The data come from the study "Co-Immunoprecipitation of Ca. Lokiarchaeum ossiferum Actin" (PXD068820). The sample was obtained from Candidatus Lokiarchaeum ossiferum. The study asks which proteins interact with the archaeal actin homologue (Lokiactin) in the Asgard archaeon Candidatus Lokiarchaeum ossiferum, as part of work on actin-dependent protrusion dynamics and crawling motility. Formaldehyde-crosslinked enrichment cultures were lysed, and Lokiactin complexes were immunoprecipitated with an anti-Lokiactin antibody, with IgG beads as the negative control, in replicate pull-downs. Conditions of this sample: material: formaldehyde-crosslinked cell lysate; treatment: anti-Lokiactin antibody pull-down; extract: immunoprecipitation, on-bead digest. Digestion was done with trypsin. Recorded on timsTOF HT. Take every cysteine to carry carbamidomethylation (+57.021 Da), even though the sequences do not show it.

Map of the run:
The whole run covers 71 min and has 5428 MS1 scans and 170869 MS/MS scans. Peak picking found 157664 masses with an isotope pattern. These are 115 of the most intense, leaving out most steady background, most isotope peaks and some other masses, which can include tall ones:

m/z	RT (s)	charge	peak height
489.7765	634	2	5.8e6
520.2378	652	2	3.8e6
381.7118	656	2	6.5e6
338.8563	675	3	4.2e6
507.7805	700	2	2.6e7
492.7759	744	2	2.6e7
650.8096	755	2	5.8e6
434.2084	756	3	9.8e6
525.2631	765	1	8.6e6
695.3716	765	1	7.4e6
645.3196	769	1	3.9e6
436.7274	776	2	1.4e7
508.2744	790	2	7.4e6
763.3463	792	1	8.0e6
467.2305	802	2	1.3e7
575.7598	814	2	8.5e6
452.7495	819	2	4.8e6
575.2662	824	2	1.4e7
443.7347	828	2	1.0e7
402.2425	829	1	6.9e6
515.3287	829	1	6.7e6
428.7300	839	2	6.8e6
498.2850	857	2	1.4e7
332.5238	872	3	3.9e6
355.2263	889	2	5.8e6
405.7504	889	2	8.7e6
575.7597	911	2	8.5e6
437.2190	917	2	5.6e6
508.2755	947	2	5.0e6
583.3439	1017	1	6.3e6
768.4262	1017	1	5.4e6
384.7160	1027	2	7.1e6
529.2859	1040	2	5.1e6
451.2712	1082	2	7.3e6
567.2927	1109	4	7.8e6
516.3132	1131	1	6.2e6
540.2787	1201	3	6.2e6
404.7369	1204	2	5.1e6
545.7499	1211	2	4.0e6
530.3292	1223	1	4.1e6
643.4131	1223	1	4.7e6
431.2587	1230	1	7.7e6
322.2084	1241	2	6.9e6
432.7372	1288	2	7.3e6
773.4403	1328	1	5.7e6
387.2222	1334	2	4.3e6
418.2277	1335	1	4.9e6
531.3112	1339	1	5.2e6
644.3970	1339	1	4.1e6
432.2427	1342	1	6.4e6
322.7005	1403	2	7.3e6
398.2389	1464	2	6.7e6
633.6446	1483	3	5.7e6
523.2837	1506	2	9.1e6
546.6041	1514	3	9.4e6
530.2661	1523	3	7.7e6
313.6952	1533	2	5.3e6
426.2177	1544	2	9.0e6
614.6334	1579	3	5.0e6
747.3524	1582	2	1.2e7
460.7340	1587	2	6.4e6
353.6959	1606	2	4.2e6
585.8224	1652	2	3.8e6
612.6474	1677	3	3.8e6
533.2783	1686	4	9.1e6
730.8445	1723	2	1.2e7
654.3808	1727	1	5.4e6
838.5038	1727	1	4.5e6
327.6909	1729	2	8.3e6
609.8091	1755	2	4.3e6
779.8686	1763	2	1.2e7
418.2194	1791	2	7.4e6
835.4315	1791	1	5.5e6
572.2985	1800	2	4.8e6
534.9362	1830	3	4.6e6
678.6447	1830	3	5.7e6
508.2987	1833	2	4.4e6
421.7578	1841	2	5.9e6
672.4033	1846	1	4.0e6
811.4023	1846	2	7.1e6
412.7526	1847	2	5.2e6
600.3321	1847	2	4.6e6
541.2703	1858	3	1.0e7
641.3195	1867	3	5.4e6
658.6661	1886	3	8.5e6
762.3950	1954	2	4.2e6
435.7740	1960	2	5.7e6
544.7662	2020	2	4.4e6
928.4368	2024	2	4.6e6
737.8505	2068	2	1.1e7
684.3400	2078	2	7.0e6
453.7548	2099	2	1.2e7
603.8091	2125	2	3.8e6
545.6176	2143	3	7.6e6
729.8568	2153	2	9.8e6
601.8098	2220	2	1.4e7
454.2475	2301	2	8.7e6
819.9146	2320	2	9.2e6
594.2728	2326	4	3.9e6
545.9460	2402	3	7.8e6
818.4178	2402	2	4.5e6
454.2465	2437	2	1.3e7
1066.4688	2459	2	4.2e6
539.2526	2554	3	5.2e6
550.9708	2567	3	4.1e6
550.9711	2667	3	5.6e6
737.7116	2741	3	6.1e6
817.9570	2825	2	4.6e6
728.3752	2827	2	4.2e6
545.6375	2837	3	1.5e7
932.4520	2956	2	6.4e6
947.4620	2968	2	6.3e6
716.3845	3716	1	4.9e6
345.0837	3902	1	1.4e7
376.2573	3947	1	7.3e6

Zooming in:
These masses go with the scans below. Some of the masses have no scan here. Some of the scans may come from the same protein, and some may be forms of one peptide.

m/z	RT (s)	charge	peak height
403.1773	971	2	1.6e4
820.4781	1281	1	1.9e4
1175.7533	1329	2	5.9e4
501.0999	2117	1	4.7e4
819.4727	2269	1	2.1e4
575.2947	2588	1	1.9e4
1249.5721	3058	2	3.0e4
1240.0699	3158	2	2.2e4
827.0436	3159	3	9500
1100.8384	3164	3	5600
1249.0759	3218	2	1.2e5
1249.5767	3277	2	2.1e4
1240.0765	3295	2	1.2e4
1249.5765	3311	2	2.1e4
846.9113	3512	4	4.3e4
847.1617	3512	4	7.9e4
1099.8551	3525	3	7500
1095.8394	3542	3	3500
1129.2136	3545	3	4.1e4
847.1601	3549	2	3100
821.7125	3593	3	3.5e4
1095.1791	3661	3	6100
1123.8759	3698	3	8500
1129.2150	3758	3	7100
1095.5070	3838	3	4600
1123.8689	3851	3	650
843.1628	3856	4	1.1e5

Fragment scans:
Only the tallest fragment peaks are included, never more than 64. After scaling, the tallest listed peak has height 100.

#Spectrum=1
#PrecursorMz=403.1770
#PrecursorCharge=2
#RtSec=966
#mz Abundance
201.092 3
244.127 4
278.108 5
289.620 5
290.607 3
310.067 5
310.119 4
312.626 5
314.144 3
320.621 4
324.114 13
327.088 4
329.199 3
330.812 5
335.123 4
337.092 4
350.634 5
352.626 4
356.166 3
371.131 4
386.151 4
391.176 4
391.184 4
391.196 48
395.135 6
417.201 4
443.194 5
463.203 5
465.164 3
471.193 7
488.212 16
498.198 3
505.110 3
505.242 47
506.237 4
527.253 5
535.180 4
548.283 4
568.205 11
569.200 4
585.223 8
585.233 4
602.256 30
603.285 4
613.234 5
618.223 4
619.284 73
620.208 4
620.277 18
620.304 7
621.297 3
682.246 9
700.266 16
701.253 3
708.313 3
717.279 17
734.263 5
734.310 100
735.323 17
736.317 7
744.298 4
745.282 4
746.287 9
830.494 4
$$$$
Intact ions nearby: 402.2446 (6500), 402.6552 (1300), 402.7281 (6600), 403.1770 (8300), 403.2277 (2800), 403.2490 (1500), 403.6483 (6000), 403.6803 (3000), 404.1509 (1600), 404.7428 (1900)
Identified fragments:
| m/z | ion |
|---|---|
| 244.127 | y(2)+ |
| 391.196 | y(3)+ |
| 505.242 | y(4)+ |
| 619.284 | y(5)+ |
| 734.310 | y(6)+ |
| 488.212 | y(4)-NH3+ |
| 602.256 | y(5)-NH3+ |
| 717.279 | y(6)-NH3+ |
Interpretation: ADNNFN[-17.0265]K
Estimated confidence: 70%
Other possibilities: something unlisted (30%)
Protein: Immunoglobulin G-binding protein A (spa, P38507, Staphylococcus aureus), a common contaminant, if the peptide is right

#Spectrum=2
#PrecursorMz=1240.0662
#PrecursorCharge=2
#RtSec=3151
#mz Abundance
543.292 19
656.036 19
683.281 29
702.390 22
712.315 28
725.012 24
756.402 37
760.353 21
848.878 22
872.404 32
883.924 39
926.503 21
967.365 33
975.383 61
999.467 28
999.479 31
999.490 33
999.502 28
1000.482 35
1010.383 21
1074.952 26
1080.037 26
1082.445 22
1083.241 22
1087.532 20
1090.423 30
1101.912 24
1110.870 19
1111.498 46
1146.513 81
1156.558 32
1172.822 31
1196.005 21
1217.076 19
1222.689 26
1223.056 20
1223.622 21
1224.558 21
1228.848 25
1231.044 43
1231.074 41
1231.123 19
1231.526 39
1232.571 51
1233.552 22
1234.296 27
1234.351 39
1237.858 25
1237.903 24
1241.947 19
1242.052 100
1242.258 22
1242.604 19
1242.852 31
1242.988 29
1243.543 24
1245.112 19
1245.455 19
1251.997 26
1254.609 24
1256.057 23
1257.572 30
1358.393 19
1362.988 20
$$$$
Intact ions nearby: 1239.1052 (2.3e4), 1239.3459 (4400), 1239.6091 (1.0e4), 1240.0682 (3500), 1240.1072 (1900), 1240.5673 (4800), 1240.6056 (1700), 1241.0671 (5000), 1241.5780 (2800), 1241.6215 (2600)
Identified fragments:
| m/z | ion |
|---|---|
| 999.490 | y(8)+ |
| 1146.513 | y(9)+ |
| 1111.498 | y(18)++ |
| 1243.543 | y(10)-NH3+ |
| 683.281 | b(6)-H2O+ |
| 975.383 | b(8)-H2O+ |
| 1231.044 | p-H2O++ |
| 1231.526 | p-NH3++ |
Interpretation: EQQN[-17.0265]AFYEILNM[+15.9949]PNLNEEQR
Estimated confidence: 20%
Other possibilities: EQQ[-17.0265]NAFYEILNM[+15.9949]PNLNEEQR (10%); EQ[-17.0265]QNAFYEILNM[+15.9949]PNLNEEQR (5%); something unlisted (65%)
Same sequence; the site is what is uncertain.
Protein: Immunoglobulin G-binding protein A (spa, P38507, Staphylococcus aureus), a common contaminant, if the peptide is right

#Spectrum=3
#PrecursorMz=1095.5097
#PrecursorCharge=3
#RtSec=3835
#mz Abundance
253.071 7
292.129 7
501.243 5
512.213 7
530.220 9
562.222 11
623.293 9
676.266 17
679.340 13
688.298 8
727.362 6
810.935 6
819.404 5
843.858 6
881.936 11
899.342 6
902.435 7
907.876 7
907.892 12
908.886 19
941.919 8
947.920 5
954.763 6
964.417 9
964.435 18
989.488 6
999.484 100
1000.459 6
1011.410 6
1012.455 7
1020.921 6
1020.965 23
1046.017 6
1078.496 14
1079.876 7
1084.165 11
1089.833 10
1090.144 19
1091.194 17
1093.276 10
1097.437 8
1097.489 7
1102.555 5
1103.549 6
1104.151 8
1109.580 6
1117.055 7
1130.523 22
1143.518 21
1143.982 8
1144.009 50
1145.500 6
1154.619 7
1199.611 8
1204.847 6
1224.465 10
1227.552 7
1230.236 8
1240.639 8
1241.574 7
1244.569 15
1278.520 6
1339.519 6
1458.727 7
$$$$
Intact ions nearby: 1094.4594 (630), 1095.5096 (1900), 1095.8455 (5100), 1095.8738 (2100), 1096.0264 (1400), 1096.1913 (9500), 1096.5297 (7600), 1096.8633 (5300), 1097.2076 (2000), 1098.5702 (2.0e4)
Identified fragments:
| m/z | ion |
|---|---|
| 902.435 | y(7)+ |
| 999.484 | y(8)+ |
| 1130.523 | y(9)+ |
| 1244.569 | y(10)+ |
| 679.340 | y(11)++ |
| 881.936 | y(14)++ |
| 562.222 | b(5)+ |
| 676.266 | b(6)+ |
| 688.298 | b(12)++ |
| 907.892 | b(15)++ |
| 964.435 | b(16)++ |
| 1020.965 | b(17)++ |
| 1143.518 | b(19)++ |
| 1227.552 | y(10)-NH3+ |
| 727.362 | y(12)-NH3++ |
| 1012.455 | b(17)-NH3++ |
| 1089.833 | p-NH3+++ |
Interpretation: ADNNFNKEQQN[+0.9840]AFYEILNMPNLNEEQR
Estimated confidence: 30%
Other possibilities: ADNNFNKEQQ[+0.9840]NAFYEILNMPNLNEEQR (25%); ADNNFNKEQ[+0.9840]QNAFYEILNMPNLNEEQR (20%); ADNNFN[+0.9840]KEQQNAFYEILNMPNLNEEQR (5%); something unlisted (20%)
Same sequence; the site is what is uncertain.
Protein: Immunoglobulin G-binding protein A (spa, P38507, Staphylococcus aureus), a common contaminant

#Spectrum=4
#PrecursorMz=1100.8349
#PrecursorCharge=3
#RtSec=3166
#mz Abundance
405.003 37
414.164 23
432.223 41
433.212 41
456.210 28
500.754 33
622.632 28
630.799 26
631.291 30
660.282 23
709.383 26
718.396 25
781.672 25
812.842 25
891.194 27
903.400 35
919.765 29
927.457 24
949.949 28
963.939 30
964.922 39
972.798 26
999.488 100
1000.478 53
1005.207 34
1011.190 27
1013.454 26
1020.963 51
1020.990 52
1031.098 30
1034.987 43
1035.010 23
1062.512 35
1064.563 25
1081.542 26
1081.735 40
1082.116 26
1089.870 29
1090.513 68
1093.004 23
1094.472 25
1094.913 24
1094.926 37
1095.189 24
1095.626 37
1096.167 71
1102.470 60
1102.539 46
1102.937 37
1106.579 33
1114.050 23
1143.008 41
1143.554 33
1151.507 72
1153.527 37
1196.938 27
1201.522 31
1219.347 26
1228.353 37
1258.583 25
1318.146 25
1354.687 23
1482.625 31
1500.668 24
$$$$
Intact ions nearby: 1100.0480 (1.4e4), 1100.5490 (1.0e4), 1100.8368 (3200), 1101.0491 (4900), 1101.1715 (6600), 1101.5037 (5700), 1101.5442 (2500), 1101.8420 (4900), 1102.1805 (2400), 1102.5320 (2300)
Identified fragments: no ion series assigned
Interpretation: no confident match

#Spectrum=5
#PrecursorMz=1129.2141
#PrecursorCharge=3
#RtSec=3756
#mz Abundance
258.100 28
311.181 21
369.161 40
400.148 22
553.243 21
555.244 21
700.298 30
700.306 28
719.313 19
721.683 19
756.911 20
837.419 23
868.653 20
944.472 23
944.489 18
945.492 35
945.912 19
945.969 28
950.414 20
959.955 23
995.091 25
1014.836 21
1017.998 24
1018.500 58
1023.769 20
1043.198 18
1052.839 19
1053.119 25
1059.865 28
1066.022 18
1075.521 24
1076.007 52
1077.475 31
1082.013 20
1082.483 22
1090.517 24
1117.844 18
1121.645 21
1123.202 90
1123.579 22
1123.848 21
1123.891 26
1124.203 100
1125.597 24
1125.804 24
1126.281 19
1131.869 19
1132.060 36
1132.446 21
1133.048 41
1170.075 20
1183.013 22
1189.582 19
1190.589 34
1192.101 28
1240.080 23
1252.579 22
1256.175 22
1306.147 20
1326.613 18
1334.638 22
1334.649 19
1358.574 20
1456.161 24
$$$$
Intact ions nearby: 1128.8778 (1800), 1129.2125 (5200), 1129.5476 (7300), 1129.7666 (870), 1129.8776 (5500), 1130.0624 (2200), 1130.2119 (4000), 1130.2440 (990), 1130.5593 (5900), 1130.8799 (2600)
Identified fragments: no ion series assigned
Interpretation: no reliable match

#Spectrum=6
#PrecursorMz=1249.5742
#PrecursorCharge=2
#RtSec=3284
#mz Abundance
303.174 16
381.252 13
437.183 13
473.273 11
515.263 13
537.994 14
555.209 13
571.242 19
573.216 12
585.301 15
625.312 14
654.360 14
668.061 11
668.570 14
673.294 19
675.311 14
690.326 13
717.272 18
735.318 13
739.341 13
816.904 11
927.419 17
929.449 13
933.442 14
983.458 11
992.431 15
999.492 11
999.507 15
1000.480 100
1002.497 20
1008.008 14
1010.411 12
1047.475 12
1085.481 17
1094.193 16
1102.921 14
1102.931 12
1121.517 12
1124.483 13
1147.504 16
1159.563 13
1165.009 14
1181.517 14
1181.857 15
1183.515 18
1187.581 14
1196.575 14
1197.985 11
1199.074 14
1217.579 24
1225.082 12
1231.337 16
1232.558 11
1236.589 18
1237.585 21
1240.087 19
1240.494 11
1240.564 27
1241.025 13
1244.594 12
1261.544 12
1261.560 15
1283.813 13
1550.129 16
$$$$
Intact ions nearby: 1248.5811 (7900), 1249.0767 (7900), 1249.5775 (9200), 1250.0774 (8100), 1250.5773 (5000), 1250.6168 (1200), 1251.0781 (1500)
Identified fragments:
| m/z | ion |
|---|---|
| 303.174 | y(2)+ |
| 675.311 | y(5)+ |
| 1000.480 | y(8)+ |
| 1147.504 | y(9)+ |
| 1261.544 | y(10)+ |
| 571.242 | b(5)+ |
| 1010.411 | b(8)+ |
| 1236.589 | b(10)+ |
| 983.458 | y(8)-NH3+ |
| 1047.475 | y(17)-H2O++ |
| 1240.087 | p-H2O++ |
| 1240.564 | p-NH3++ |
| 1237.585 | b(10)+ isotope |
Interpretation: EQQNAFYEILNM[+15.9949]PN[+0.9840]LNEEQR selected as M+1
Estimated confidence: 35%
Other possibilities: something unlisted (65%)
Protein: Immunoglobulin G-binding protein A (spa, P38507, Staphylococcus aureus), a common contaminant, if the peptide is right

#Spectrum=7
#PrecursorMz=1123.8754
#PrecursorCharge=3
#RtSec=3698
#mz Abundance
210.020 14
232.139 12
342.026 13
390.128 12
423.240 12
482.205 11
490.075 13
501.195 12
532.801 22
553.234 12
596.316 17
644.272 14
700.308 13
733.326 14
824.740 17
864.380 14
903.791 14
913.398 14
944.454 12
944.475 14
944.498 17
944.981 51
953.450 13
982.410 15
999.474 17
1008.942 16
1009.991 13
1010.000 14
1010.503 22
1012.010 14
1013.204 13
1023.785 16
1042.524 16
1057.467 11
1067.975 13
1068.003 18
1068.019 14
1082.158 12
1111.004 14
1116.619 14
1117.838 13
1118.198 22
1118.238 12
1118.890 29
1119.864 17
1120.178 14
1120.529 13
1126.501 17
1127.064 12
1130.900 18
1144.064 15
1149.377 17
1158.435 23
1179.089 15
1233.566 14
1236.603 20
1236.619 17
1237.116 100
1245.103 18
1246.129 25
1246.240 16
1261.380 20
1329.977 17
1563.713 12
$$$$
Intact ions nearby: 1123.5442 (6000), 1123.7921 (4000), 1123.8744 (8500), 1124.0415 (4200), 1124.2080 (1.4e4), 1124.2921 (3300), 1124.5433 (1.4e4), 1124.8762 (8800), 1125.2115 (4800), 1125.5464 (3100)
Identified fragments: no ion series assigned
Interpretation: no confident match

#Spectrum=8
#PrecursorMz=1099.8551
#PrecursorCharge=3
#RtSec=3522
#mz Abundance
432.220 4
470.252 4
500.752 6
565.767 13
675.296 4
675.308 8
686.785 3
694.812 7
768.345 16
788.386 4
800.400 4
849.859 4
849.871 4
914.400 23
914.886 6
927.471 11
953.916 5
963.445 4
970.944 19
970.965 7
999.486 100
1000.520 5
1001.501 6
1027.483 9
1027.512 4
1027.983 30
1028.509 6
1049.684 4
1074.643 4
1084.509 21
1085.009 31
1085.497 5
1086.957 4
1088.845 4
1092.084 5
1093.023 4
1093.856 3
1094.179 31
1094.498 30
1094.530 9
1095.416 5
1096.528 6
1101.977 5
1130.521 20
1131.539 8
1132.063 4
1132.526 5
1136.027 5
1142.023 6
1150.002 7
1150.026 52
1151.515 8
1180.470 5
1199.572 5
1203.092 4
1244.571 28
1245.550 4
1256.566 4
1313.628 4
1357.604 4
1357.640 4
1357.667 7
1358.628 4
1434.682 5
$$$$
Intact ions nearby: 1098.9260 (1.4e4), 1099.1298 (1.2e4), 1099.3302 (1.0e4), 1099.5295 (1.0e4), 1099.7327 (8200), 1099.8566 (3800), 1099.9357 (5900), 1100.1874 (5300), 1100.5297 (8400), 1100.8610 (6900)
Identified fragments:
| m/z | ion |
|---|---|
| 432.220 | y(3)+ |
| 675.308 | y(5)+ |
| 788.386 | y(6)+ |
| 999.486 | y(8)+ |
| 1130.521 | y(9)+ |
| 565.767 | y(9)++ |
| 1244.571 | y(10)+ |
| 1357.640 | y(11)+ |
| 800.400 | y(13)++ |
| 694.812 | b(12)++ |
| 768.345 | b(13)++ |
| 849.871 | b(14)++ |
| 914.400 | b(15)++ |
| 970.944 | b(16)++ |
| 1027.483 | b(17)++ |
| 1084.509 | b(18)++ |
| 1150.026 | b(19)++ |
| 1093.856 | p-H2O+++ |
| 1094.179 | p-NH3+++ |
| 1085.009 | b(18)++ isotope |
Interpretation: ADNNFNK[+14.0157]EQQNAFYEILNMPNLNEEQR
Estimated confidence: 15%
Other possibilities: ADNNFNKE[+14.0157]QQNAFYEILNMPNLNEEQR (15%); AD[+14.0157]NNFNKEQQNAFYEILNMPNLNEEQR (10%); something unlisted (60%)
Same sequence; the site is what is uncertain.
Protein: Immunoglobulin G-binding protein A (spa, P38507, Staphylococcus aureus), a common contaminant, if the peptide is right

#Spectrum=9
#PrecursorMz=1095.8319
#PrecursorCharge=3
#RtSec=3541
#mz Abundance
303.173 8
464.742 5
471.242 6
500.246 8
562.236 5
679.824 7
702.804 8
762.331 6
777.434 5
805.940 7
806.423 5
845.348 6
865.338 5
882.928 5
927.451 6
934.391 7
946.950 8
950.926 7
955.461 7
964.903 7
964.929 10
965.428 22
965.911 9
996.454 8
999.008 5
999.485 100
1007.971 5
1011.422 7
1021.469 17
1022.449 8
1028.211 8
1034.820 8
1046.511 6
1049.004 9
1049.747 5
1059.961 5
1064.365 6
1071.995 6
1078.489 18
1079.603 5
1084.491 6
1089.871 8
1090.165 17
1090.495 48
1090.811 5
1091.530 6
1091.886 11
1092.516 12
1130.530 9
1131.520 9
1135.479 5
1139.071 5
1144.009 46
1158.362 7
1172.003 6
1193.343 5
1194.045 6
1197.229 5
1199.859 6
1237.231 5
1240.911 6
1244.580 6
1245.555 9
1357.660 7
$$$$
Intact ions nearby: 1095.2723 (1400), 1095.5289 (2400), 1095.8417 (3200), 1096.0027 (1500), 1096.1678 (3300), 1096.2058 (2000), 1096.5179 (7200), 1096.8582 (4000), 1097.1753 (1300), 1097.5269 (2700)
Identified fragments:
| m/z | ion |
|---|---|
| 303.173 | y(2)+ |
| 999.485 | y(8)+ |
| 500.246 | y(8)++ |
| 1130.530 | y(9)+ |
| 1244.580 | y(10)+ |
| 1357.660 | y(11)+ |
| 955.461 | y(15)++ |
| 562.236 | b(5)+ |
| 934.391 | b(8)+ |
| 762.331 | b(13)++ |
| 964.929 | b(16)++ |
| 1021.469 | b(17)++ |
| 1078.489 | b(18)++ |
| 1144.009 | b(19)++ |
| 946.950 | y(15)-NH3++ |
| 1135.479 | b(19)-NH3++ |
| 1090.165 | p-NH3+++ |
| 965.428 | b(16)++ isotope |
| 1090.495 | p-NH3+++ isotope |
Interpretation: ADNNFN[+0.9840]KEQQN[+0.9840]AFYEILNMPNLNEEQR
Estimated confidence: 15%
Other possibilities: ADNN[+0.9840]FNKEQQN[+0.9840]AFYEILNMPNLNEEQR (10%); ADNNFN[+0.9840]KEQQ[+0.9840]NAFYEILNMPNLNEEQR (10%); ADN[+0.9840]NFNKEQQN[+0.9840]AFYEILNMPNLNEEQR (10%); something unlisted (55%)
Same sequence; the site is what is uncertain.
Protein: Immunoglobulin G-binding protein A (spa, P38507, Staphylococcus aureus), a common contaminant, if the peptide is right

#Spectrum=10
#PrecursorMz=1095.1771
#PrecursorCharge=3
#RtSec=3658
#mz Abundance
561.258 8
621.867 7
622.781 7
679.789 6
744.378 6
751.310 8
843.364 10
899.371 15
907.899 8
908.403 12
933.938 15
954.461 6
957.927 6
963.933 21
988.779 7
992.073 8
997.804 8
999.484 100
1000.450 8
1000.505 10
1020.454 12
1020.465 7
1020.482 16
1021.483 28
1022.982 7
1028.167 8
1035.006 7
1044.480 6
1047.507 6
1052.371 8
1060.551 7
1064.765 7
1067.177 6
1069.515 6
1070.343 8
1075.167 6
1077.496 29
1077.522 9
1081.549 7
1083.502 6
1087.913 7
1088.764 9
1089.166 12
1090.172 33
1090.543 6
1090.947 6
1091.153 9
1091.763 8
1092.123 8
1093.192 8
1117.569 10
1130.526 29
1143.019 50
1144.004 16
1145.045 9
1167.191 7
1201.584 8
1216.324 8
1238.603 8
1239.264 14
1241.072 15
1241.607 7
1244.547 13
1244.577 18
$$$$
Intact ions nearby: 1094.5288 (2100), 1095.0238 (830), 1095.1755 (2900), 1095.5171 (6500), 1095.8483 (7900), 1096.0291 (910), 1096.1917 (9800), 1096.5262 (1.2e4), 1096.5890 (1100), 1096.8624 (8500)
Identified fragments:
| m/z | ion |
|---|---|
| 561.258 | y(4)+ |
| 999.484 | y(8)+ |
| 1130.526 | y(9)+ |
| 1244.577 | y(10)+ |
| 622.781 | y(10)++ |
| 963.933 | b(16)++ |
| 1020.482 | b(17)++ |
| 1077.496 | b(18)++ |
| 1143.019 | b(19)++ |
| 1089.166 | p-H2O+++ |
Interpretation: ADNNFNKEQQNAFYEILNMPNLNEEQR
Estimated confidence: 60%
Other possibilities: something unlisted (40%)
Protein: Immunoglobulin G-binding protein A (spa, P38507, Staphylococcus aureus), a common contaminant, if the peptide is right

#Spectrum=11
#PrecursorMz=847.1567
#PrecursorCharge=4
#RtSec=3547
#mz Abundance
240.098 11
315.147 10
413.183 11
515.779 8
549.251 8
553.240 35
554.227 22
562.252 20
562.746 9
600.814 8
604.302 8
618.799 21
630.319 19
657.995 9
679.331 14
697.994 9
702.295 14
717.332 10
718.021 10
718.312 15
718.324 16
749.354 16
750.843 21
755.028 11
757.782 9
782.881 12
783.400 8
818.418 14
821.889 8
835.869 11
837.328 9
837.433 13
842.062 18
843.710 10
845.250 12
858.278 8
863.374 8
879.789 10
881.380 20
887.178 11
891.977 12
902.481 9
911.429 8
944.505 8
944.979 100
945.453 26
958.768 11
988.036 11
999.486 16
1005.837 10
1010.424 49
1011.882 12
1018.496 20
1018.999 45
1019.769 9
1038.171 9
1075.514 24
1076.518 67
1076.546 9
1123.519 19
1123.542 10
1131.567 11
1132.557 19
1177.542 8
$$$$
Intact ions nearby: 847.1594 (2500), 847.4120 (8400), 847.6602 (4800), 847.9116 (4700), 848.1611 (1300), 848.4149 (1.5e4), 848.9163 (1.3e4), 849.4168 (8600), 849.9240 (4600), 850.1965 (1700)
Identified fragments:
| m/z | ion |
|---|---|
| 782.881 | y(13)++ |
| 944.979 | y(16)++ |
| 630.319 | y(16)+++ |
| 1018.496 | y(17)++ |
| 679.331 | y(17)+++ |
| 1075.514 | y(18)++ |
| 717.332 | y(18)+++ |
| 755.028 | y(19)+++ |
| 718.312 | b(6)+ |
| 881.380 | b(7)+ |
| 1010.424 | b(8)+ |
| 1123.519 | b(9)+ |
| 1123.542 | y(19)-NH3++ |
| 240.098 | b(2)-H2O+ |
| 553.240 | b(5)-H2O+ |
| 554.227 | b(5)-NH3+ |
| 863.374 | b(7)-H2O+ |
| 1018.999 | y(17)++ isotope |
Interpretation: EQQNAFYEILNM[+15.9949]PNLN[+0.9840]EEQRN[+0.9840]GFIQSLK
Estimated confidence: 25%
Other possibilities: EQQNAFYEILNM[+15.9949]PNLNEEQRN[+0.9840]GFIQ[+0.9840]SLK (25%); EQQNAFYEILNM[+15.9949]PNLNEEQ[+0.9840]RN[+0.9840]GFIQSLK (20%); something unlisted (30%)
Same sequence; the site is what is uncertain.
Protein: Immunoglobulin G-binding protein A (spa, P38507, Staphylococcus aureus), a common contaminant, if the peptide is right

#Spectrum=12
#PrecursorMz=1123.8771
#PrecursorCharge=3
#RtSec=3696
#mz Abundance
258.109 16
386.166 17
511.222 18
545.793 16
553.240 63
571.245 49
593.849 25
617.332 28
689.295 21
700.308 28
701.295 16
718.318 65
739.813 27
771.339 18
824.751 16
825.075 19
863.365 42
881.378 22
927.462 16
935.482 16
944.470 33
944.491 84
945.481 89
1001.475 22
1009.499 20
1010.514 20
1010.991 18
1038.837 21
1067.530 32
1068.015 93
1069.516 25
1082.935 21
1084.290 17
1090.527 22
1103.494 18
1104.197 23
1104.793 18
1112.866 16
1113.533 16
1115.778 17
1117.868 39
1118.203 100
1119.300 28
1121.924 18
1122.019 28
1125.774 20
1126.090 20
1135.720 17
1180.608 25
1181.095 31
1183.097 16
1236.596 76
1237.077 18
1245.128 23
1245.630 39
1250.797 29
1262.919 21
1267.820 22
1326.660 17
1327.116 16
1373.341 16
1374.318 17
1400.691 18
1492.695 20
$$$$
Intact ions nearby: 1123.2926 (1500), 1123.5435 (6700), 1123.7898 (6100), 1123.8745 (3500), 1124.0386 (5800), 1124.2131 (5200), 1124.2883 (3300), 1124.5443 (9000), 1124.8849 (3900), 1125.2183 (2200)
Identified fragments:
| m/z | ion |
|---|---|
| 944.491 | y(16)++ |
| 1067.530 | y(18)++ |
| 1180.608 | y(20)++ |
| 1245.128 | y(21)++ |
| 1326.660 | y(22)++ |
| 258.109 | b(2)+ |
| 386.166 | b(3)+ |
| 571.245 | b(5)+ |
| 718.318 | b(6)+ |
| 881.378 | b(7)+ |
| 1236.596 | b(10)+ |
| 935.482 | y(16)-H2O++ |
| 553.240 | b(5)-H2O+ |
| 700.308 | b(6)-H2O+ |
| 701.295 | b(6)-NH3+ |
| 863.365 | b(7)-H2O+ |
| 1117.868 | p-H2O+++ |
| 1118.203 | p-NH3+++ |
| 511.222 | internal-AFYE |
| 1245.630 | y(21)++ isotope |
Interpretation: EQQNAFYEILN[+0.9840]MPNLNEEQRN[+0.9840]GFIQSLK
Estimated confidence: 45%
Other possibilities: EQQNAFYEILN[+0.9840]MPN[+0.9840]LNEEQRNGFIQSLK (10%); EQQNAFYEILN[+0.9840]MPNLNEEQRNGFIQ[+0.9840]SLK (10%); EQQNAFYEILN[+0.9840]MPNLN[+0.9840]EEQRNGFIQSLK (10%); something unlisted (25%)
Same sequence; the site is what is uncertain.
Protein: Immunoglobulin G-binding protein A (spa, P38507, Staphylococcus aureus), a common contaminant, if the peptide is right

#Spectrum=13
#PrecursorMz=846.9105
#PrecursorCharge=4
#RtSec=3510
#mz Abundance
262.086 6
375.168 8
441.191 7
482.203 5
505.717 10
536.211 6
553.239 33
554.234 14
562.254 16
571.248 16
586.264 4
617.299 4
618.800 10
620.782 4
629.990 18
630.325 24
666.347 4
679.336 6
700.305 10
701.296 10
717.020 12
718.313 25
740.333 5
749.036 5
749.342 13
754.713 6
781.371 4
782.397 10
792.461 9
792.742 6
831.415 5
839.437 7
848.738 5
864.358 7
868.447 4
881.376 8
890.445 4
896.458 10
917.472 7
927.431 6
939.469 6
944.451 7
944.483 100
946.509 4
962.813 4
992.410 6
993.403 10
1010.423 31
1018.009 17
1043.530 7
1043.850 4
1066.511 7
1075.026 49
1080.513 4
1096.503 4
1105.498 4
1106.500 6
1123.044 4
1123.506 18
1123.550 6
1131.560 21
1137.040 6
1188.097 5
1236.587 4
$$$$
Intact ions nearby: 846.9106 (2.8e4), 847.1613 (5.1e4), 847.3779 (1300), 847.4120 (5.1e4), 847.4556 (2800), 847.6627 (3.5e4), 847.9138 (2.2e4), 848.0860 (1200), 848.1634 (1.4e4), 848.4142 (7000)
Identified fragments:
| m/z | ion |
|---|---|
| 792.461 | y(7)+ |
| 782.397 | y(13)++ |
| 944.483 | y(16)++ |
| 629.990 | y(16)+++ |
| 1018.009 | y(17)++ |
| 1075.026 | y(18)++ |
| 717.020 | y(18)+++ |
| 1131.560 | y(19)++ |
| 754.713 | y(19)+++ |
| 1188.097 | y(20)++ |
| 571.248 | b(5)+ |
| 718.313 | b(6)+ |
| 881.376 | b(7)+ |
| 1010.423 | b(8)+ |
| 1123.506 | b(9)+ |
| 1236.587 | b(10)+ |
| 890.445 | y(8)-NH3+ |
| 1066.511 | y(18)-NH3++ |
| 1123.044 | y(19)-NH3++ |
| 482.203 | b(4)-H2O+ |
| 553.239 | b(5)-H2O+ |
| 700.305 | b(6)-H2O+ |
| 701.296 | b(6)-NH3+ |
| 864.358 | b(7)-NH3+ |
| 992.410 | b(8)-H2O+ |
| 993.403 | b(8)-NH3+ |
| 1105.498 | b(9)-H2O+ |
| 1106.500 | b(9)-NH3+ |
| 262.086 | internal-NM[+15.9949] |
| 375.168 | internal-LNM[+15.9949] |
| 630.325 | y(16)+++ isotope |
| 1123.550 | y(19)-NH3++ isotope |
Interpretation: EQQNAFYEILNM[+15.9949]PNLNEEQRN[+0.9840]GFIQSLK
Estimated confidence: 65%
Other possibilities: EQQNAFYEILNM[+15.9949]PNLN[+0.9840]EEQRNGFIQSLK (10%); EQQNAFYEILNM[+15.9949]PNLNEEQ[+0.9840]RNGFIQSLK (5%); something unlisted (20%)
Same sequence; the site is what is uncertain.
Protein: Immunoglobulin G-binding protein A (spa, P38507, Staphylococcus aureus), a common contaminant

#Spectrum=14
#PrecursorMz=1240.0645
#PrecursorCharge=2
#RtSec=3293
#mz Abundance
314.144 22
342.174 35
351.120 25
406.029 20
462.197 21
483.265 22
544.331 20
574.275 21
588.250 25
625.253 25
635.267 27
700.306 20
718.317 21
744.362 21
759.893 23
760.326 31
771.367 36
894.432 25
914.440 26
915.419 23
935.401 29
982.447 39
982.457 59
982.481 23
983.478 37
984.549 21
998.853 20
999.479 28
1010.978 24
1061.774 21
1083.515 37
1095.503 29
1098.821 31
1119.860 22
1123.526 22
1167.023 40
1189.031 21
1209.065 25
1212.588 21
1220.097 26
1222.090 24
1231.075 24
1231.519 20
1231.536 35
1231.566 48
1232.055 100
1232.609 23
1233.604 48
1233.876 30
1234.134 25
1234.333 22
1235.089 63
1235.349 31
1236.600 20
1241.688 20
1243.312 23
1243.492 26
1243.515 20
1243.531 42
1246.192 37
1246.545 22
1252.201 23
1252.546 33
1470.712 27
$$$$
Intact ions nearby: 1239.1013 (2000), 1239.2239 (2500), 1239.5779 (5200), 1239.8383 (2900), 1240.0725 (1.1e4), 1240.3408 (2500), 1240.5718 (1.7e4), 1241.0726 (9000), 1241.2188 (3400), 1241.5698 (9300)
Identified fragments: no ion series assigned
Interpretation: no confident match

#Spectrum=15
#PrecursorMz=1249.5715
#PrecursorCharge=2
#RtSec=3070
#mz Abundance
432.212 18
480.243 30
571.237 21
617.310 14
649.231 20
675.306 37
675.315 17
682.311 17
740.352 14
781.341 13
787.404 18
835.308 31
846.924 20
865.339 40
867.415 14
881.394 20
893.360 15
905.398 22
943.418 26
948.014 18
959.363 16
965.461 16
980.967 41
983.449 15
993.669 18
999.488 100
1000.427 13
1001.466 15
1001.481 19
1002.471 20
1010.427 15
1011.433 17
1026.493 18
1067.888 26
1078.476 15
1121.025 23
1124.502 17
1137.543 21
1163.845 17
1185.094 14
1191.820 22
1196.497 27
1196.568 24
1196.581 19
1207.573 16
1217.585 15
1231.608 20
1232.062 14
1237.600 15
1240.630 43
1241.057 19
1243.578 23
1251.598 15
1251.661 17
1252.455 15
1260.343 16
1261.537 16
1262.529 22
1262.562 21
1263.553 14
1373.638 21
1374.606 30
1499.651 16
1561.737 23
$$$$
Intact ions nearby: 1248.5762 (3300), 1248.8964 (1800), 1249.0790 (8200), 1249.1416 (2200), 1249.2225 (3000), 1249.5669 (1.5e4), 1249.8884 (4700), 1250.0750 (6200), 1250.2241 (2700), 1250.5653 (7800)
Identified fragments: no ion series assigned
Interpretation: no peptide assigned

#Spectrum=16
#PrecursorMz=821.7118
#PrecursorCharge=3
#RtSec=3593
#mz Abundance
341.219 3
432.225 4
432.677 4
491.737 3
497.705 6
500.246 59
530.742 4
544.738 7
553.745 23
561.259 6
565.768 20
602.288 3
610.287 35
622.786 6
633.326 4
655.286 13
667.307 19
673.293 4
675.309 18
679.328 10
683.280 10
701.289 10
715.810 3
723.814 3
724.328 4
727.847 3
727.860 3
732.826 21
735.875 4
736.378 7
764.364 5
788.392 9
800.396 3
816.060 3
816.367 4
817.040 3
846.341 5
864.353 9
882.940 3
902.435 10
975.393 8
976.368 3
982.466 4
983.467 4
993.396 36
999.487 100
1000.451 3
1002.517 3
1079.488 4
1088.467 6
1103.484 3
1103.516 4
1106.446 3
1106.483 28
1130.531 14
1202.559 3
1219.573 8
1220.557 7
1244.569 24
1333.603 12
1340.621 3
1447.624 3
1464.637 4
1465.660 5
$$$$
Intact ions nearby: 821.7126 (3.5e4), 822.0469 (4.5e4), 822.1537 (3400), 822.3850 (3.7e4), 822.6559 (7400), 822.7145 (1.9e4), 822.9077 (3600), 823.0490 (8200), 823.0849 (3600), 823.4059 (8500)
Identified fragments:
| m/z | ion |
|---|---|
| 432.225 | y(3)+ |
| 561.259 | y(4)+ |
| 675.309 | y(5)+ |
| 788.392 | y(6)+ |
| 902.435 | y(7)+ |
| 999.487 | y(8)+ |
| 500.246 | y(8)++ |
| 1130.531 | y(9)+ |
| 565.768 | y(9)++ |
| 1244.569 | y(10)+ |
| 622.786 | y(10)++ |
| 679.328 | y(11)++ |
| 735.875 | y(12)++ |
| 800.396 | y(13)++ |
| 1103.516 | y(18)++ |
| 701.289 | b(6)+ |
| 864.353 | b(7)+ |
| 993.396 | b(8)+ |
| 1106.483 | b(9)+ |
| 1219.573 | b(10)+ |
| 1333.603 | b(11)+ |
| 1464.637 | b(12)+ |
| 982.466 | y(8)-NH3+ |
| 491.737 | y(8)-NH3++ |
| 1340.621 | y(11)-NH3+ |
| 683.280 | b(6)-H2O+ |
| 846.341 | b(7)-H2O+ |
| 975.393 | b(8)-H2O+ |
| 976.368 | b(8)-NH3+ |
| 1088.467 | b(9)-H2O+ |
| 1447.624 | b(12)-NH3+ |
| 673.293 | a(6)+ |
| 341.219 | internal-ILN |
| 736.378 | y(12)++ isotope |
| 983.467 | y(8)-NH3+ isotope |
Interpretation: EQQN[-17.0265]AFYEILNMPNLNEEQR
Estimated confidence: 40%
Other possibilities: EQQ[-17.0265]NAFYEILNMPNLNEEQR (25%); EQ[-17.0265]QNAFYEILNMPNLNEEQR (5%); something unlisted (30%)
Same sequence; the site is what is uncertain.
Protein: Immunoglobulin G-binding protein A (spa, P38507, Staphylococcus aureus), a common contaminant, if the peptide is right

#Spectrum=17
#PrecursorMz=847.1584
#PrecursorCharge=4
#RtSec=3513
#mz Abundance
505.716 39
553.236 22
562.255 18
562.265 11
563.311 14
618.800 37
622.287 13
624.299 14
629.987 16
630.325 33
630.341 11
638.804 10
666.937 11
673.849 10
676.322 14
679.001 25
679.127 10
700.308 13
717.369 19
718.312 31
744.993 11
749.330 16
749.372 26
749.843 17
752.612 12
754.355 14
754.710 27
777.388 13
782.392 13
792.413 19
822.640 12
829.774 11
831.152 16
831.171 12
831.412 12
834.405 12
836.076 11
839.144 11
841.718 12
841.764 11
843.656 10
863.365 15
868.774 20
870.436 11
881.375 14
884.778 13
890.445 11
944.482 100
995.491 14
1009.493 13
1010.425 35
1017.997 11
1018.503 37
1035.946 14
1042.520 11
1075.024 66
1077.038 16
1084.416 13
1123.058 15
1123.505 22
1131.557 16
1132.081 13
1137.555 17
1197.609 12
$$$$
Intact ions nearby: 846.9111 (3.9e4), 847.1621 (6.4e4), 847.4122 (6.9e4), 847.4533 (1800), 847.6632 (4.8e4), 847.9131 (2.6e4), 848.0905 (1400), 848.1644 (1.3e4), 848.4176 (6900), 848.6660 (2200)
Identified fragments:
| m/z | ion |
|---|---|
| 782.392 | y(13)++ |
| 944.482 | y(16)++ |
| 629.987 | y(16)+++ |
| 1017.997 | y(17)++ |
| 679.001 | y(17)+++ |
| 1075.024 | y(18)++ |
| 1131.557 | y(19)++ |
| 754.710 | y(19)+++ |
| 792.413 | y(20)+++ |
| 718.312 | b(6)+ |
| 881.375 | b(7)+ |
| 1010.425 | b(8)+ |
| 1123.505 | b(9)+ |
| 1009.493 | y(17)-NH3++ |
| 1123.058 | y(19)-NH3++ |
| 553.236 | b(5)-H2O+ |
| 700.308 | b(6)-H2O+ |
| 863.365 | b(7)-H2O+ |
| 630.325 | y(16)+++ isotope |
| 1018.503 | y(17)++ isotope |
Interpretation: EQQNAFYEILNM[+15.9949]PNLNEEQ[+0.9840]RNGFIQSLK selected as M+1
Estimated confidence: 80%
Other possibilities: EQQNAFYEILN[+0.9840]M[+15.9949]PNLNEEQRN[+0.9840]GFIQSLK (5%); something unlisted (15%)
Protein: Immunoglobulin G-binding protein A (spa, P38507, Staphylococcus aureus), a common contaminant

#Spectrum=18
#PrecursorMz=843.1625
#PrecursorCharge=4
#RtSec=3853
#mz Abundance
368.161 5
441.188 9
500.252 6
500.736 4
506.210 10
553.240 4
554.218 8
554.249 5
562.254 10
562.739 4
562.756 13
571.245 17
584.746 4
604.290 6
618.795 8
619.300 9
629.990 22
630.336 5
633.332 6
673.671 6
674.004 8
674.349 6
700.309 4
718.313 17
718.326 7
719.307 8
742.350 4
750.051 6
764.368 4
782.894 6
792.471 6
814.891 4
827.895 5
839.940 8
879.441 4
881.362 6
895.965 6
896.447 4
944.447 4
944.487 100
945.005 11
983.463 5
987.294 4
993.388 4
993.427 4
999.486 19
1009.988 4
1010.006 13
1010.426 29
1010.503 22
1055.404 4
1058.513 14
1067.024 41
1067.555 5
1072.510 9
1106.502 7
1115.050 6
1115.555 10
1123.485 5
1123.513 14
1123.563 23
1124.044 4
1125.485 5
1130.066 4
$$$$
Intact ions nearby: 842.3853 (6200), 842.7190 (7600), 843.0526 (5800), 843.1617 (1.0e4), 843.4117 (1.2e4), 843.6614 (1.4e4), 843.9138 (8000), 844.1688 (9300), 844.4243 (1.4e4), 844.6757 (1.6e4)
Identified fragments:
| m/z | ion |
|---|---|
| 792.471 | y(7)+ |
| 895.965 | y(15)++ |
| 944.487 | y(16)++ |
| 629.990 | y(16)+++ |
| 1010.006 | y(17)++ |
| 673.671 | y(17)+++ |
| 1067.024 | y(18)++ |
| 1123.563 | y(19)++ |
| 571.245 | b(5)+ |
| 718.313 | b(6)+ |
| 881.362 | b(7)+ |
| 1010.426 | b(8)+ |
| 1123.513 | b(9)+ |
| 1058.513 | y(18)-NH3++ |
| 1115.050 | y(19)-NH3++ |
| 368.161 | b(3)-H2O+ |
| 553.240 | b(5)-H2O+ |
| 554.218 | b(5)-NH3+ |
| 700.309 | b(6)-H2O+ |
| 993.388 | b(8)-NH3+ |
| 674.004 | y(17)+++ isotope |
| 1010.503 | y(17)++ isotope |
| 1115.555 | y(19)-NH3++ isotope |
Interpretation: EQQNAFYEILNMPNLN[+0.9840]EEQRNGFIQSLK selected as M+1
Estimated confidence: 70%
Other possibilities: EQQNAFYEILNMPNLNEEQ[+0.9840]RNGFIQSLK selected as M+1 (15%); something unlisted (15%)
Protein: Immunoglobulin G-binding protein A (spa, P38507, Staphylococcus aureus), a common contaminant

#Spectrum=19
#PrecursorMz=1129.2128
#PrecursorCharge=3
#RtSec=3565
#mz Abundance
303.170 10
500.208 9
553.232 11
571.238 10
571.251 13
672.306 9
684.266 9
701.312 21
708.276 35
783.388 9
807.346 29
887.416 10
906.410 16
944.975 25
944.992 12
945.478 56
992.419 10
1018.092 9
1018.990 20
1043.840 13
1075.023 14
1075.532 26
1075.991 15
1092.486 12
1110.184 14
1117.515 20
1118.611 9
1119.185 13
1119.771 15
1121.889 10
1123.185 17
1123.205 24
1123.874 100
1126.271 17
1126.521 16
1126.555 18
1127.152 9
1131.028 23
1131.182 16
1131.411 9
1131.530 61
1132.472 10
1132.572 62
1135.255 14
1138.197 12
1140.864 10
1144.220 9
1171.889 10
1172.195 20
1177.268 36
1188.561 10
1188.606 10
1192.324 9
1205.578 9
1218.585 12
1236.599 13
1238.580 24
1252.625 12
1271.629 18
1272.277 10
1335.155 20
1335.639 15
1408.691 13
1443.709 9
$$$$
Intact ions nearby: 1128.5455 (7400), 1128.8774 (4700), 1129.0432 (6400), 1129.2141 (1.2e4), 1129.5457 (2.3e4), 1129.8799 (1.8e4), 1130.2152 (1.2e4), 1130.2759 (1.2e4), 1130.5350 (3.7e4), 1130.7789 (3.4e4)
Identified fragments: no ion series assigned
Interpretation: unidentified

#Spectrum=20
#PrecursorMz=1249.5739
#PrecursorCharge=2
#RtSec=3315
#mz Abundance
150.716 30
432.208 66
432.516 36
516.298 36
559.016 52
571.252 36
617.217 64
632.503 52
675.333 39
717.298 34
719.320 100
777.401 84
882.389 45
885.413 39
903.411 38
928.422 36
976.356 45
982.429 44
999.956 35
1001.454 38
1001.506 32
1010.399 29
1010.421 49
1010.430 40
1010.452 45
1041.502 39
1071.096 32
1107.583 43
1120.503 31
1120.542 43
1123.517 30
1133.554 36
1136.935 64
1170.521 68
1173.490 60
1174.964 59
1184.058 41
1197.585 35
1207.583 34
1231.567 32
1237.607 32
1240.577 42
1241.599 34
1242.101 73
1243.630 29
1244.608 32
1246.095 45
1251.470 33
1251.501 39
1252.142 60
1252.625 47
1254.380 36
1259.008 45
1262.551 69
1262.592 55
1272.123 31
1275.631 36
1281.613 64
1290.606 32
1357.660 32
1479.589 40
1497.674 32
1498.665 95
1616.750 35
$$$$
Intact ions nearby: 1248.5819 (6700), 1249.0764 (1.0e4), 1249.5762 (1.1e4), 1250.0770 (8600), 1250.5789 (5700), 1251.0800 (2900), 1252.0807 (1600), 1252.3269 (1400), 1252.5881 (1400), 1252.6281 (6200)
Identified fragments: no ion series assigned
Interpretation: no confident match

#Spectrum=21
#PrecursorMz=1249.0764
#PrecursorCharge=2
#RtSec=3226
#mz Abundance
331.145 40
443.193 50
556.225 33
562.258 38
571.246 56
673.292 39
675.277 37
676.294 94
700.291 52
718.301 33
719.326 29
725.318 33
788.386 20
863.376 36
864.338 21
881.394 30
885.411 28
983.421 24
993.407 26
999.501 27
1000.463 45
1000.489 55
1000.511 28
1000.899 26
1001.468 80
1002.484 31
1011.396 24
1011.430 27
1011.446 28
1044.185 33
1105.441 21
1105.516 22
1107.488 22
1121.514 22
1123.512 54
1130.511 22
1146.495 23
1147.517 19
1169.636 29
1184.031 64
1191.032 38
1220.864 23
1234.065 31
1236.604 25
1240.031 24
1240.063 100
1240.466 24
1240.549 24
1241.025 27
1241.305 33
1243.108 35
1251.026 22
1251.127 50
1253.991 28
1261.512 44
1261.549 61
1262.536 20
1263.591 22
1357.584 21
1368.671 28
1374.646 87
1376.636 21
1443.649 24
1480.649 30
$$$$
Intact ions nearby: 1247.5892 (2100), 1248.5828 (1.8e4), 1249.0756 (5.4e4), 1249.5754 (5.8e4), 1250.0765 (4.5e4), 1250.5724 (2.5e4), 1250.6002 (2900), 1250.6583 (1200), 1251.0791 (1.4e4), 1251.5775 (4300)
Identified fragments:
| m/z | ion |
|---|---|
| 562.258 | y(4)+ |
| 676.294 | y(5)+ |
| 1000.463 | y(8)+ |
| 1147.517 | y(9)+ |
| 1261.549 | y(10)+ |
| 1374.646 | y(11)+ |
| 571.246 | b(5)+ |
| 881.394 | b(7)+ |
| 1123.512 | b(9)+ |
| 1236.604 | b(10)+ |
| 885.411 | y(7)-H2O+ |
| 1357.584 | y(11)-NH3+ |
| 863.376 | b(7)-H2O+ |
| 864.338 | b(7)-NH3+ |
| 993.407 | b(8)-NH3+ |
| 1105.516 | b(9)-H2O+ |
| 1480.649 | b(12)-NH3+ |
| 1240.063 | p-H2O++ |
| 1240.549 | p-NH3++ |
Interpretation: EQQNAFYEILNM[+15.9949]PNLNEEQ[+0.9840]R
Estimated confidence: 65%
Other possibilities: EQQNAFYEILNM[+15.9949]PNLN[+0.9840]EEQR (15%); something unlisted (20%)
Same sequence; the site is what is uncertain.
Protein: Immunoglobulin G-binding protein A (spa, P38507, Staphylococcus aureus), a common contaminant, if the peptide is right

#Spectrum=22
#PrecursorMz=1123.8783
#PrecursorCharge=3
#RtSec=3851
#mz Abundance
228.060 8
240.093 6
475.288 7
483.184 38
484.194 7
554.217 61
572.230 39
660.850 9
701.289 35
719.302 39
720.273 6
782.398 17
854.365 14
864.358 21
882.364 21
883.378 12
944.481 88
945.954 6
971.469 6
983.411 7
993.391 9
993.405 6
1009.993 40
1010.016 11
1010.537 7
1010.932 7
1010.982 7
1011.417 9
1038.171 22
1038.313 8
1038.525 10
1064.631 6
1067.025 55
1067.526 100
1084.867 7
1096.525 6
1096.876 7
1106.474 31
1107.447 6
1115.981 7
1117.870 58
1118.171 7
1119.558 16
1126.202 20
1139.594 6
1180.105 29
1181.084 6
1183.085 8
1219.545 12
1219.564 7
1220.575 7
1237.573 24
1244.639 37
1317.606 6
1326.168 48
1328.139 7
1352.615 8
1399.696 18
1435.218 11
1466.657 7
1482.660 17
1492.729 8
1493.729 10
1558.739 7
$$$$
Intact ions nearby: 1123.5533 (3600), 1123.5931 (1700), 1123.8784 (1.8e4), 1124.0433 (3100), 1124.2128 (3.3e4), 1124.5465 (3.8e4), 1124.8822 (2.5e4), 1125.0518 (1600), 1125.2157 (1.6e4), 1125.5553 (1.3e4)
Identified fragments:
| m/z | ion |
|---|---|
| 475.288 | y(4)+ |
| 660.850 | y(11)++ |
| 782.398 | y(13)++ |
| 944.481 | y(16)++ |
| 1009.993 | y(17)++ |
| 1067.025 | y(18)++ |
| 1180.105 | y(20)++ |
| 1244.639 | y(21)++ |
| 1326.168 | y(22)++ |
| 1399.696 | y(23)++ |
| 1435.218 | y(24)++ |
| 1492.729 | y(25)++ |
| 1038.171 | y(26)+++ |
| 572.230 | b(5)+ |
| 719.302 | b(6)+ |
| 882.364 | b(7)+ |
| 1011.417 | b(8)+ |
| 1237.573 | b(10)+ |
| 1482.660 | b(12)+ |
| 483.184 | b(4)-H2O+ |
| 554.217 | b(5)-H2O+ |
| 701.289 | b(6)-H2O+ |
| 864.358 | b(7)-H2O+ |
| 993.391 | b(8)-H2O+ |
| 1106.474 | b(9)-H2O+ |
| 1219.564 | b(10)-H2O+ |
| 854.365 | a(7)+ |
| 983.411 | a(8)+ |
| 1117.870 | p-H2O+++ |
| 1067.526 | y(18)++ isotope |
| 1220.575 | b(10)-H2O+ isotope |
Interpretation: EQQN[+0.9840]AFYEILNMPNLNEEQRN[+0.9840]GFIQSLK
Estimated confidence: 50%
Other possibilities: EQQ[+0.9840]NAFYEILNMPNLNEEQRN[+0.9840]GFIQSLK (15%); EQ[+0.9840]QNAFYEILNMPNLNEEQRN[+0.9840]GFIQSLK (10%); EQQN[+0.9840]AFYEILNMPNLNEEQ[+0.9840]RNGFIQSLK (5%); something unlisted (20%)
Same sequence; the site is what is uncertain.
Protein: Immunoglobulin G-binding protein A (spa, P38507, Staphylococcus aureus), a common contaminant, if the peptide is right

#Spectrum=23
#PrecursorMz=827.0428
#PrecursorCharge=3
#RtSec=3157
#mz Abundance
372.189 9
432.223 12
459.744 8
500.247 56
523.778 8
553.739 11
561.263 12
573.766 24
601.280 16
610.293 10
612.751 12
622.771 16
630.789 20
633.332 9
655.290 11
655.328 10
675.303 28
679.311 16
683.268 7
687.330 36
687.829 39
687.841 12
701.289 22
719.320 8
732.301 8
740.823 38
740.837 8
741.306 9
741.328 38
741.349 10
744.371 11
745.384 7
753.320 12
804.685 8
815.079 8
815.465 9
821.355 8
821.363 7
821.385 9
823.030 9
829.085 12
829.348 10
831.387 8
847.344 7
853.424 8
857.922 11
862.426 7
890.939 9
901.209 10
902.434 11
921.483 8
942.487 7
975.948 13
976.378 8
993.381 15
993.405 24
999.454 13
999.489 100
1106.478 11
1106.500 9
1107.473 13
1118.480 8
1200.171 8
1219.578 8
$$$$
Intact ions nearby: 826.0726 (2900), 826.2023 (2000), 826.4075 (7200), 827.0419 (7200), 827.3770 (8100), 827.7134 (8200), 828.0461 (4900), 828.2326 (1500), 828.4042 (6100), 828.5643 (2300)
Identified fragments:
| m/z | ion |
|---|---|
| 432.223 | y(3)+ |
| 561.263 | y(4)+ |
| 675.303 | y(5)+ |
| 902.434 | y(7)+ |
| 999.489 | y(8)+ |
| 500.247 | y(8)++ |
| 573.766 | y(9)++ |
| 630.789 | y(10)++ |
| 687.330 | y(11)++ |
| 741.349 | y(18)+++ |
| 701.289 | b(6)+ |
| 993.405 | b(8)+ |
| 1106.478 | b(9)+ |
| 1219.578 | b(10)+ |
| 655.328 | y(11)-CH4SO++ |
| 683.268 | b(6)-H2O+ |
| 976.378 | b(8)-NH3+ |
| 821.363 | p-NH3+++ |
| 687.829 | y(11)++ isotope |
| 1107.473 | b(9)+ isotope |
Interpretation: EQQN[-17.0265]AFYEILNM[+15.9949]PNLNEEQR
Estimated confidence: 35%
Other possibilities: EQ[-17.0265]QNAFYEILNM[+15.9949]PNLNEEQR (20%); EQQ[-17.0265]NAFYEILNM[+15.9949]PNLNEEQR (20%); something unlisted (25%)
Same sequence; the site is what is uncertain.
Protein: Immunoglobulin G-binding protein A (spa, P38507, Staphylococcus aureus), a common contaminant, if the peptide is right

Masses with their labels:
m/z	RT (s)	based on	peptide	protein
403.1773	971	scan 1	ADNNFN[-17.0265]K (uncertain)	spa of Staphylococcus aureus, a contaminant, if the peptide is right
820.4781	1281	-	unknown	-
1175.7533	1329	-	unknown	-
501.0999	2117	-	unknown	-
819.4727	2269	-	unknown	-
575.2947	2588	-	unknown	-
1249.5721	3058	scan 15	unknown	-
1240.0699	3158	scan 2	EQQN[-17.0265]AFYEILNM[+15.9949]PNLNEEQR (only a guess)	spa of Staphylococcus aureus, a contaminant, if the peptide is right
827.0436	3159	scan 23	EQQN[-17.0265]AFYEILNM[+15.9949]PNLNEEQR (only a guess)	spa of Staphylococcus aureus, a contaminant, if the peptide is right
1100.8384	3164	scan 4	unknown	-
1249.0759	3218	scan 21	EQQNAFYEILNM[+15.9949]PNLNEEQ[+0.9840]R (uncertain)	spa of Staphylococcus aureus, a contaminant, if the peptide is right
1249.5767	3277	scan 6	EQQNAFYEILNM[+15.9949]PN[+0.9840]LNEEQR selected as M+1 (only a guess)	spa of Staphylococcus aureus, a contaminant, if the peptide is right
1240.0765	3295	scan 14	unknown	-
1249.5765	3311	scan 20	unknown	-
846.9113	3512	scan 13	EQQNAFYEILNM[+15.9949]PNLNEEQRN[+0.9840]GFIQSLK (site uncertain)	spa of Staphylococcus aureus, a contaminant
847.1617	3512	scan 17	EQQNAFYEILNM[+15.9949]PNLNEEQ[+0.9840]RNGFIQSLK selected as M+1 (modification uncertain)	spa of Staphylococcus aureus, a contaminant
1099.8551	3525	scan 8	ADNNFNK[+14.0157]EQQNAFYEILNMPNLNEEQR (only a guess)	spa of Staphylococcus aureus, a contaminant, if the peptide is right
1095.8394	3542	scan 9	ADNNFN[+0.9840]KEQQN[+0.9840]AFYEILNMPNLNEEQR (only a guess)	spa of Staphylococcus aureus, a contaminant, if the peptide is right
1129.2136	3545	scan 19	unknown	-
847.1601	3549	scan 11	EQQNAFYEILNM[+15.9949]PNLN[+0.9840]EEQRN[+0.9840]GFIQSLK (only a guess)	spa of Staphylococcus aureus, a contaminant, if the peptide is right
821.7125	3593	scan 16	EQQN[-17.0265]AFYEILNMPNLNEEQR (only a guess)	spa of Staphylococcus aureus, a contaminant, if the peptide is right
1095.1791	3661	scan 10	ADNNFNKEQQNAFYEILNMPNLNEEQR (uncertain)	spa of Staphylococcus aureus, a contaminant, if the peptide is right
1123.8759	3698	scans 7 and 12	EQQNAFYEILN[+0.9840]MPNLNEEQRN[+0.9840]GFIQSLK (only a guess)	spa of Staphylococcus aureus, a contaminant, if the peptide is right
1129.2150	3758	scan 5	unknown	-
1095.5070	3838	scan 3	ADNNFNKEQQN[+0.9840]AFYEILNMPNLNEEQR (site uncertain)	spa of Staphylococcus aureus, a contaminant
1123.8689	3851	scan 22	EQQN[+0.9840]AFYEILNMPNLNEEQRN[+0.9840]GFIQSLK (uncertain)	spa of Staphylococcus aureus, a contaminant, if the peptide is right
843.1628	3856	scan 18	EQQNAFYEILNMPNLN[+0.9840]EEQRNGFIQSLK selected as M+1 (uncertain)	spa of Staphylococcus aureus, a contaminant

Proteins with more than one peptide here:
- Scans 3, 13, 17 and 18: 2 peptides of Immunoglobulin G-binding protein A (spa, P38507, Staphylococcus aureus), a common contaminant. These scans cover residues 154-188 of its 508 residues. Scans 1, 2, 6, 8, 9, 10, 11, 12, 16, 21, 22 and 23 may belong here too.